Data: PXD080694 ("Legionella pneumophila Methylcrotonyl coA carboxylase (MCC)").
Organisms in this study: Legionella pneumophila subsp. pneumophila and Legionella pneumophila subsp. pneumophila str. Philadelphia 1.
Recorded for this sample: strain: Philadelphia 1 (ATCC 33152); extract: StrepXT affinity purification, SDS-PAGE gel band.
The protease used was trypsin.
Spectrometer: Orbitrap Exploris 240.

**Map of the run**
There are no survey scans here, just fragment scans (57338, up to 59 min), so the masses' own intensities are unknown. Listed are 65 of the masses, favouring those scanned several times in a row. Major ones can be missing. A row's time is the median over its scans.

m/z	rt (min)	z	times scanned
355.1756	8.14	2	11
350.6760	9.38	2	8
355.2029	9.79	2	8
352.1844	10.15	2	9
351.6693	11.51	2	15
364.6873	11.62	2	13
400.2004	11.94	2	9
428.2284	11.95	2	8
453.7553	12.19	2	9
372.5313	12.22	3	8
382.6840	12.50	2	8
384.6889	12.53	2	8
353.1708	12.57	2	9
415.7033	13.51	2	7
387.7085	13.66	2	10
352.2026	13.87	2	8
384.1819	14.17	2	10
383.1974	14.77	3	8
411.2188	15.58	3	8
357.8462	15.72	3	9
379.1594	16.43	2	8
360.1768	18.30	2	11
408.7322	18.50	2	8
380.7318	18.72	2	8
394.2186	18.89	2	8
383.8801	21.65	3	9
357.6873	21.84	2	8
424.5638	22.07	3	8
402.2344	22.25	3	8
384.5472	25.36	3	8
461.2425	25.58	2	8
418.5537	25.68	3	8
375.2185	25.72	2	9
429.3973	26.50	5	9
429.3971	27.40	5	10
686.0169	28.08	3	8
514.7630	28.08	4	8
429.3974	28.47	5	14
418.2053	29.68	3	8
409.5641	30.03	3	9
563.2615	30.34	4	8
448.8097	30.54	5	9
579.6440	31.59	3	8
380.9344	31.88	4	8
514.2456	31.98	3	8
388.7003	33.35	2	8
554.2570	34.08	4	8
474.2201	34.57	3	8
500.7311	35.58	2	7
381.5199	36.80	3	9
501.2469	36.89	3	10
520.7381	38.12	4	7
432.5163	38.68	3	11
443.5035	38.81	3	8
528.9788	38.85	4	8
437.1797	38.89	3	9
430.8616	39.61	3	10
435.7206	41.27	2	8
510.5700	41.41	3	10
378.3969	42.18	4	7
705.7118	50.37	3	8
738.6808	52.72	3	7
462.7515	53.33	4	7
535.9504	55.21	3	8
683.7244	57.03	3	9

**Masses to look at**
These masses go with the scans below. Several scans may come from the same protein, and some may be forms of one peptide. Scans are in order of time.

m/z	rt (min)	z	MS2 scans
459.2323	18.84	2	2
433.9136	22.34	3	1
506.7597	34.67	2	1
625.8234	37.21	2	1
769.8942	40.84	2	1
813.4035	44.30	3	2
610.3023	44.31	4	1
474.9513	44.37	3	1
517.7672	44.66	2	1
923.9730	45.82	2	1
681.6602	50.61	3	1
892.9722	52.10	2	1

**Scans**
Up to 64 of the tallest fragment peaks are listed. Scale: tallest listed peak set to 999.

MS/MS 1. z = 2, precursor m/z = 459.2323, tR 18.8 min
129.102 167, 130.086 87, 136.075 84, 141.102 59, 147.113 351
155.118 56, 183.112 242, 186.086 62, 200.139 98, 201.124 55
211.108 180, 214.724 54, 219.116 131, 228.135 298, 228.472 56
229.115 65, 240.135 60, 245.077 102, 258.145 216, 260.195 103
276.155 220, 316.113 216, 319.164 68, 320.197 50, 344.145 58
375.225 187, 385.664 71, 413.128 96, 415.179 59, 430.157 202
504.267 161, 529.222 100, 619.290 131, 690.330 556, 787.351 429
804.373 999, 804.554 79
Call: INADEVEK - very strong
From: ATP synthase subunit alpha 2 (atpA2, Q5ZR99)
Peaks accounted for: 147.11 -> y(1); 276.16 -> y(2); 375.23 -> y(3); 504.27 -> y(4); 619.29 -> y(5); 690.33 -> y(6); 804.37 -> y(7); 228.14 -> b(2); 129.10 -> y(1)-18; 130.09 -> y(1)-17; 258.15 -> y(2)-18; 787.35 -> y(7)-17; 211.11 -> b(2)-17; 200.14 -> a(2); 186.09 -> int. NA; 245.08 -> int. DE; 316.11 -> int. ADE; 344.15 -> int. DEV; 415.18 -> int. ADEV; 430.16 -> int. NADE

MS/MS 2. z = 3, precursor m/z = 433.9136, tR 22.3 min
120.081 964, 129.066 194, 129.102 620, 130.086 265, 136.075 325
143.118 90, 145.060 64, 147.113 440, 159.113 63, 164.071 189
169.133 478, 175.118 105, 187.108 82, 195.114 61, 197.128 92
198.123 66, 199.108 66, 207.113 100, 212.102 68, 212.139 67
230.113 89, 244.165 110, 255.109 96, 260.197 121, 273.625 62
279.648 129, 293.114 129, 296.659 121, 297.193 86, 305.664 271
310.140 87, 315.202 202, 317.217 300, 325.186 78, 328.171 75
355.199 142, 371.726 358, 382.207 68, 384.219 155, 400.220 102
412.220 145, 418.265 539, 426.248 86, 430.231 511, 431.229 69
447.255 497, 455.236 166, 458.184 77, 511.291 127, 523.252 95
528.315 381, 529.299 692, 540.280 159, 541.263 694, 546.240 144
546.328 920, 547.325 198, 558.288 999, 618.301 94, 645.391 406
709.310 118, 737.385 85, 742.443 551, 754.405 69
Call: KSVDQPVQTGLK - very strong
From: ATP synthase subunit alpha 2 (atpA2, Q5ZR99)
Peaks accounted for: 147.11 -> y(1); 260.20 -> y(2); 317.22 -> y(3); 159.11 -> y(3)^2; 418.27 -> y(4); 546.33 -> y(5); 645.39 -> y(6); 742.44 -> y(7); 371.73 -> y(7)^2; 315.20 -> b(3); 430.23 -> b(4); 558.29 -> b(5); 279.65 -> b(5)^2; 328.17 -> b(6)^2; 754.41 -> b(7); 129.10 -> y(1)-18; 130.09 -> y(1)-17; 528.32 -> y(5)-18; 529.30 -> y(5)-17; 198.12 -> b(2)-18; 199.11 -> b(2)-17; 297.19 -> b(3)-18; 412.22 -> b(4)-18; 540.28 -> b(5)-18; 541.26 -> b(5)-17; 737.39 -> b(7)-17; 169.13 -> int. PV-28; 187.11 -> int. SV; 197.13 -> int. PV; 212.10 -> int. QT-18; 230.11 -> int. QT; 325.19 -> int. QPV; 400.22 -> int. QTGL

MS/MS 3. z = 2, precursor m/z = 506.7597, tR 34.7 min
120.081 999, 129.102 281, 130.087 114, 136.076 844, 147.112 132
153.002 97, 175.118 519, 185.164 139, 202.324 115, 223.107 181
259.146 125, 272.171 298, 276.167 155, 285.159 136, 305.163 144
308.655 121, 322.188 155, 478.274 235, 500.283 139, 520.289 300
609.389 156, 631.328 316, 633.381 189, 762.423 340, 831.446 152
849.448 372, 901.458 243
Call: YSEILMTR - very strong
From: PhoH protein (Phosphate starvation inducible protein) (lpg2842, Q5ZRN8)
Peaks accounted for: 175.12 -> y(1); 276.17 -> y(2); 520.29 -> y(4); 633.38 -> y(5); 762.42 -> y(6); 849.45 -> y(7); 831.45 -> y(7)-18; 223.11 -> a(2); 136.08 -> immonium Y

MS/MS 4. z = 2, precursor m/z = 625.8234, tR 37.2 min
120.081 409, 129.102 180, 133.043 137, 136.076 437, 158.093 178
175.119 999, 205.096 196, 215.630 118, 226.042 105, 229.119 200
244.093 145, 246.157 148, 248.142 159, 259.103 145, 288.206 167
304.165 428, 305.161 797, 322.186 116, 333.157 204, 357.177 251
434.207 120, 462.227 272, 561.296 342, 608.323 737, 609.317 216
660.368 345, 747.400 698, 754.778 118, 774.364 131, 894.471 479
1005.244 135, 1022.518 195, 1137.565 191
Call: IDQFSVVSEAR - very strong
From: ATP synthase subunit alpha 2 (atpA2, Q5ZR99)
Peaks accounted for: 175.12 -> y(1); 246.16 -> y(2); 462.23 -> y(4); 561.30 -> y(5); 660.37 -> y(6); 747.40 -> y(7); 894.47 -> y(8); 1022.52 -> y(9); 1137.57 -> y(10); 229.12 -> b(2); 357.18 -> b(3); 158.09 -> y(1)-17; 244.09 -> int. DQ; 120.08 -> immonium F

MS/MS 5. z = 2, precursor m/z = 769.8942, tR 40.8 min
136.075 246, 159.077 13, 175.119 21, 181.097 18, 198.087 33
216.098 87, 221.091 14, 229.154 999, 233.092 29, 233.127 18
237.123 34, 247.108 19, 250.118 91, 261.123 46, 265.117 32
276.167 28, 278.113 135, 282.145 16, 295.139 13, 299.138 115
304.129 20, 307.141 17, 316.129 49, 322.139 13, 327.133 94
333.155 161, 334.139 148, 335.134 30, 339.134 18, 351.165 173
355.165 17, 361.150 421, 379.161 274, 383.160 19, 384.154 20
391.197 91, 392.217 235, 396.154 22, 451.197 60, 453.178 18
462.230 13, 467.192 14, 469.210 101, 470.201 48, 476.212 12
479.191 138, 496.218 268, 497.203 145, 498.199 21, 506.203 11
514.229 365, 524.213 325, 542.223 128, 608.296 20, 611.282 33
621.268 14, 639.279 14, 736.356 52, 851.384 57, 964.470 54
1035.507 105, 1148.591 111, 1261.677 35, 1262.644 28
Call: NYILAIDQGTSSTR - very strong
From: Glycerol kinase (lpg1414, Q5ZVM6)
Peaks accounted for: 175.12 -> y(1); 276.17 -> y(2); 608.30 -> y(6); 736.36 -> y(7); 851.38 -> y(8); 964.47 -> y(9); 1035.51 -> y(10); 1148.59 -> y(11); 1261.68 -> y(12); 278.11 -> b(2); 391.20 -> b(3); 250.12 -> a(2); 136.08 -> immonium Y

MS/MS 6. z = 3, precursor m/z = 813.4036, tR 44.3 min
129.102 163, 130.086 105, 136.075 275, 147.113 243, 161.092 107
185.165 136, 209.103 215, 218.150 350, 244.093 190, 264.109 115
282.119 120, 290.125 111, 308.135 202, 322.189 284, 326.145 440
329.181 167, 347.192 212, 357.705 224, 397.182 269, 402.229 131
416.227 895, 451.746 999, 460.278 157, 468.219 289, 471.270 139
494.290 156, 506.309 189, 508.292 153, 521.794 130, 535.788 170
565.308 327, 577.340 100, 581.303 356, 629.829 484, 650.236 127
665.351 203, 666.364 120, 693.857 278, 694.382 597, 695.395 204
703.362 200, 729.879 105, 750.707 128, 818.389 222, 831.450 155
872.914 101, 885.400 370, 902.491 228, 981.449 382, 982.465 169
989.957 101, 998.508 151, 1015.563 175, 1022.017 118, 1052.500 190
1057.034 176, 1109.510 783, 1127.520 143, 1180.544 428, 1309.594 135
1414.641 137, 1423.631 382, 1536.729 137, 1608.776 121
Call: STHAALLHAINEAGAYDNEIEAK - very strong
From: ATP synthase subunit alpha 2 (atpA2, Q5ZR99)
Peaks accounted for: 147.11 -> y(1); 218.15 -> y(2); 347.19 -> y(3); 460.28 -> y(4); 703.36 -> y(6); 818.39 -> y(7); 981.45 -> y(8); 1052.50 -> y(9); 1109.51 -> y(10); 1180.54 -> y(11); 1309.59 -> y(12); 1423.63 -> y(13); 1536.73 -> y(14); 872.91 -> y(16)^2; 1057.03 -> y(20)^2; 750.71 -> y(21)^3; 326.15 -> b(3); 397.18 -> b(4); 468.22 -> b(5); 581.30 -> b(6); 694.38 -> b(7); 831.45 -> b(8); 416.23 -> b(8)^2; 902.49 -> b(9); 451.75 -> b(9)^2; 1015.56 -> b(10); 508.29 -> b(10)^2; 565.31 -> b(11)^2; 629.83 -> b(12)^2; 665.35 -> b(13)^2; 693.86 -> b(14)^2; 989.96 -> b(19)^2; 129.10 -> y(1)-18; 130.09 -> y(1)-17; 329.18 -> y(3)-18; 308.14 -> b(3)-18; 161.09 -> a(2); 209.10 -> int. HA; 244.09 -> int. NE; 322.19 -> int. LHA; 136.08 -> immonium Y

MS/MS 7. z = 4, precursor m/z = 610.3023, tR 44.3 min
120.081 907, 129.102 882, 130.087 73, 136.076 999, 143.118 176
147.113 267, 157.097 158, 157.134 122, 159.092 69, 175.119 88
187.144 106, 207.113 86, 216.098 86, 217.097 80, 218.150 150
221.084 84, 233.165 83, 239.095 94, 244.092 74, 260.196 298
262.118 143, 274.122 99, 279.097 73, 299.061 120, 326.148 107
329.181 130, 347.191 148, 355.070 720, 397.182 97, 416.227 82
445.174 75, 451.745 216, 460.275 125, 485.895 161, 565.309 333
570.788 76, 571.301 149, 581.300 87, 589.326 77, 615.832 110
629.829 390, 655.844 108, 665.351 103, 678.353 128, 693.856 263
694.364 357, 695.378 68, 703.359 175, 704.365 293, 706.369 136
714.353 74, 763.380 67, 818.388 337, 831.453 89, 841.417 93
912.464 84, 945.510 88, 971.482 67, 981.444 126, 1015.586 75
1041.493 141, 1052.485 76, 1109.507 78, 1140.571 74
Same neutral mass as scan 6, at another charge and at about the same time. Shared peaks include that scan's y(2), y(3), y(4), y(6), y(7), y(8), y(9) and y(10).
Call: STHAALLHAINEAGAYDNEIEAK - very strong
From: ATP synthase subunit alpha 2 (atpA2, Q5ZR99)
Peaks accounted for: 147.11 -> y(1); 218.15 -> y(2); 347.19 -> y(3); 460.28 -> y(4); 589.33 -> y(5); 703.36 -> y(6); 818.39 -> y(7); 981.44 -> y(8); 1052.49 -> y(9); 1109.51 -> y(10); 326.15 -> b(3); 397.18 -> b(4); 581.30 -> b(6); 831.45 -> b(8); 416.23 -> b(8)^2; 451.75 -> b(9)^2; 565.31 -> b(11)^2; 629.83 -> b(12)^2; 665.35 -> b(13)^2; 693.86 -> b(14)^2; 129.10 -> y(1)-18; 130.09 -> y(1)-17; 329.18 -> y(3)-18; 571.30 -> y(5)-18; 216.10 -> int. NE-28; 244.09 -> int. NE; 279.10 -> int. YD; 136.08 -> immonium Y; 694.36 -> b(14)^2 isotope

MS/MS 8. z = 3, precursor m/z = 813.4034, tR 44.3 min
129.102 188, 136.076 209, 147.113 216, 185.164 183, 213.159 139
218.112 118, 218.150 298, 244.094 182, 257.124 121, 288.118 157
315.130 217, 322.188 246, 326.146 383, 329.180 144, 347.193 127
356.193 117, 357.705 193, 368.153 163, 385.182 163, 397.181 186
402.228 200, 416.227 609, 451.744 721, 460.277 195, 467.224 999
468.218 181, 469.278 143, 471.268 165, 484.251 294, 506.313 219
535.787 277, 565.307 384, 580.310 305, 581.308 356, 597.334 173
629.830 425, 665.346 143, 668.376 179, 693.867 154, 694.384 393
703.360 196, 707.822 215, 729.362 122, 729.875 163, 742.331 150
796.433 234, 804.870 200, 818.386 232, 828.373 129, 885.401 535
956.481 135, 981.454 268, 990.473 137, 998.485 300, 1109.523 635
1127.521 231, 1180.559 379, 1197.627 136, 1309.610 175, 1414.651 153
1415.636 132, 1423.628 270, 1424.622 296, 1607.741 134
Same precursor as scan 6 and at about the same time. The peaks in common include scan 6's y(4), y(6), y(7), y(8), y(10), y(11), y(12) and y(13).
Call: STHAALLHAINEAGAYDNEIEAK - very strong
From: ATP synthase subunit alpha 2 (atpA2, Q5ZR99)
Peaks accounted for: 147.11 -> y(1); 218.15 -> y(2); 347.19 -> y(3); 460.28 -> y(4); 703.36 -> y(6); 818.39 -> y(7); 981.45 -> y(8); 1109.52 -> y(10); 1180.56 -> y(11); 1309.61 -> y(12); 1423.63 -> y(13); 1607.74 -> y(15); 326.15 -> b(3); 397.18 -> b(4); 468.22 -> b(5); 581.31 -> b(6); 694.38 -> b(7); 416.23 -> b(8)^2; 451.74 -> b(9)^2; 565.31 -> b(11)^2; 629.83 -> b(12)^2; 665.35 -> b(13)^2; 693.87 -> b(14)^2; 129.10 -> y(1)-18; 329.18 -> y(3)-18; 244.09 -> int. NE; 315.13 -> int. NEA; 322.19 -> int. LHA; 136.08 -> immonium Y; 1424.62 -> y(13) isotope

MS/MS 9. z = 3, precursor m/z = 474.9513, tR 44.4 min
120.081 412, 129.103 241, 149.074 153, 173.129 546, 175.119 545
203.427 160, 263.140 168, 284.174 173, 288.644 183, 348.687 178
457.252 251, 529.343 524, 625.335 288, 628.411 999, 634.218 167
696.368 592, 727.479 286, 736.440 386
Call: KIDGPNAVVQLIR - strong
From: PhoH protein (Phosphate starvation inducible protein) (lpg2842, Q5ZRN8)
Peaks accounted for: 175.12 -> y(1); 529.34 -> y(4); 628.41 -> y(5); 727.48 -> y(6); 625.34 -> b(6); 696.37 -> b(7); 348.69 -> b(7)^2

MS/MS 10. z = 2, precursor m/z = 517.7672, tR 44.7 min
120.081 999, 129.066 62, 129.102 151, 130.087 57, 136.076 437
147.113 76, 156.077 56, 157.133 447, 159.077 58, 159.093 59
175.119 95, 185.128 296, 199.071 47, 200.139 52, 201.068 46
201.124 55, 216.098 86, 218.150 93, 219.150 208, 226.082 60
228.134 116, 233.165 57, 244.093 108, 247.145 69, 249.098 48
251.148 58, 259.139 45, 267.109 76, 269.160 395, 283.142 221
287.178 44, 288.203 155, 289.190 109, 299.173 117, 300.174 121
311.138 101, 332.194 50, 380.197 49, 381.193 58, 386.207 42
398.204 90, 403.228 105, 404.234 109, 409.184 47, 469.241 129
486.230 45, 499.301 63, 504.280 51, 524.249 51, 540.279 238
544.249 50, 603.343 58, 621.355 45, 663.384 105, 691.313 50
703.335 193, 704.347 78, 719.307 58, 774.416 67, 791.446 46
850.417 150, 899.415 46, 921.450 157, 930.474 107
Call: LAFYAAEHL - very strong
From: PhoH protein (Phosphate starvation inducible protein) (lpg2842, Q5ZRN8)
Peaks accounted for: 269.16 -> y(2); 398.20 -> y(3); 469.24 -> y(4); 540.28 -> y(5); 703.34 -> y(6); 850.42 -> y(7); 921.45 -> y(8); 185.13 -> b(2); 332.19 -> b(3); 251.15 -> y(2)-18; 380.20 -> y(3)-18; 157.13 -> a(2); 249.10 -> int. EH-18; 267.11 -> int. EH; 283.14 -> int. FY-28; 311.14 -> int. FY; 409.18 -> int. AAEH; 120.08 -> immonium F; 136.08 -> immonium Y

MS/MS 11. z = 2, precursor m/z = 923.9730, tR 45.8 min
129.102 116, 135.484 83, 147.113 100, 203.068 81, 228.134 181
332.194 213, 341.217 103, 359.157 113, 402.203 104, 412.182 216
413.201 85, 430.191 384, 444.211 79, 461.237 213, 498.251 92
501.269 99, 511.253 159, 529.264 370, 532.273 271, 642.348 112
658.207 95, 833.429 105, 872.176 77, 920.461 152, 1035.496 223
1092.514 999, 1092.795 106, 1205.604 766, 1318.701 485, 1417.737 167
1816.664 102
Call: DSVGAVILGDSSTLAEGQK - very strong
From: ATP synthase subunit alpha 2 (atpA2, Q5ZR99)
Peaks accounted for: 147.11 -> y(1); 332.19 -> y(3); 461.24 -> y(4); 532.27 -> y(5); 833.43 -> y(8); 920.46 -> y(9); 1035.50 -> y(10); 1092.51 -> y(11); 1205.60 -> y(12); 1318.70 -> y(13); 1417.74 -> y(14); 203.07 -> b(2); 359.16 -> b(4); 430.19 -> b(5); 529.26 -> b(6); 642.35 -> b(7); 129.10 -> y(1)-18; 444.21 -> y(4)-17; 412.18 -> b(5)-18; 511.25 -> b(6)-18; 501.27 -> a(6); 228.13 -> int. VGA; 341.22 -> int. GAVI

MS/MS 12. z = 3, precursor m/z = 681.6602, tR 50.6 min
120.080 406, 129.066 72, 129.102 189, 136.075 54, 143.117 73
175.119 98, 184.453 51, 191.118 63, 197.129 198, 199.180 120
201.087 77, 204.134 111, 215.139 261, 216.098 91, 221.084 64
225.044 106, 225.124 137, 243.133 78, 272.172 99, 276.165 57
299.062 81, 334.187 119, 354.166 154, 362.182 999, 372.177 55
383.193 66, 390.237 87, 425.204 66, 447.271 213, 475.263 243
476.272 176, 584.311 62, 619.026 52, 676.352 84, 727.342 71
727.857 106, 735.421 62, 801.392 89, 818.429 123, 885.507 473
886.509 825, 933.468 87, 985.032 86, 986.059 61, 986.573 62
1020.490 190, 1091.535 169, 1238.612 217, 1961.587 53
Call: ELEAFSQFASDLDDATRK - strong
From: ATP synthase subunit alpha 2 (atpA2, Q5ZR99)
Peaks accounted for: 818.43 -> y(7); 933.47 -> y(8); 1020.49 -> y(9); 1091.54 -> y(10); 1238.61 -> y(11); 727.34 -> y(13)^2; 243.13 -> b(2); 372.18 -> b(3); 129.10 -> y(1)-18; 225.12 -> b(2)-18; 354.17 -> b(3)-18; 425.20 -> b(4)-18; 215.14 -> a(2); 120.08 -> immonium F

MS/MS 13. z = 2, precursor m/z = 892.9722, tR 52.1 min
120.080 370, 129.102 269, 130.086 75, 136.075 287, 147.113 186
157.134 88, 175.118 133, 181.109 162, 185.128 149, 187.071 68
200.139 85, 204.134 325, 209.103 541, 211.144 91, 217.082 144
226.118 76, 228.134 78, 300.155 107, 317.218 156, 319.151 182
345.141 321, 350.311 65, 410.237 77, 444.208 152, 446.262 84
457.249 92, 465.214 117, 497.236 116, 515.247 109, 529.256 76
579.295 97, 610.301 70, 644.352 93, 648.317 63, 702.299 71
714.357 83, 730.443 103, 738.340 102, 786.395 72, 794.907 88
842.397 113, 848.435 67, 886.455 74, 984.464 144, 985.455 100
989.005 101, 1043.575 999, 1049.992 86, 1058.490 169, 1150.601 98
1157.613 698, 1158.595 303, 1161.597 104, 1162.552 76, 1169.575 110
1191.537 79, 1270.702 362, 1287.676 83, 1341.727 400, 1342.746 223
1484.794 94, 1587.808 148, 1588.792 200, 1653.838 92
Call: SEQVALNPSEISELIR - very strong
From: ATP synthase subunit alpha 2 (atpA2, Q5ZR99)
Peaks accounted for: 175.12 -> y(1); 730.44 -> y(6); 1043.58 -> y(9); 1157.61 -> y(10); 1270.70 -> y(11); 1341.73 -> y(12); 217.08 -> b(2); 345.14 -> b(3); 444.21 -> b(4); 515.25 -> b(5); 497.24 -> b(5)-18

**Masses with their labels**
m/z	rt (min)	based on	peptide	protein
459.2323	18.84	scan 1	INADEVEK	atpA2
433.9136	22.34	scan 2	KSVDQPVQTGLK	atpA2
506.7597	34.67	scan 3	YSEILMTR	PhoH protein (Phosphate starvation inducible protein) (Q5ZRN8)
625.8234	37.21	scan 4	IDQFSVVSEAR	atpA2
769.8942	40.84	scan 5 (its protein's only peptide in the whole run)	NYILAIDQGTSSTR	Glycerol kinase (Q5ZVM6) (rests on one peptide)
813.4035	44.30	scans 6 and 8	STHAALLHAINEAGAYDNEIEAK	atpA2
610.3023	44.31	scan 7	STHAALLHAINEAGAYDNEIEAK	atpA2
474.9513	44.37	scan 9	KIDGPNAVVQLIR	PhoH protein (Phosphate starvation inducible protein) (Q5ZRN8)
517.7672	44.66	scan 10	LAFYAAEHL	PhoH protein (Phosphate starvation inducible protein) (Q5ZRN8)
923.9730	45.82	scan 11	DSVGAVILGDSSTLAEGQK	atpA2
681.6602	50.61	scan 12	ELEAFSQFASDLDDATRK	atpA2
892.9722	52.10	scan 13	SEQVALNPSEISELIR	atpA2

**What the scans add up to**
- Scans 1, 2, 4, 6, 7, 8, 11, 12 and 13: 7 peptides of ATP synthase subunit alpha 2 (atpA2, Q5ZR99). These scans cover residues 2-17, 20-30, 73-91, 144-155, 308-315, 406-423 and 481-503 of its 517 residues.
- Scans 3, 9 and 10: 3 peptides of PhoH protein (Phosphate starvation inducible protein) (lpg2842, Q5ZRN8). These scans cover residues 232-244, 306-313 and 460-468 of its 468 residues.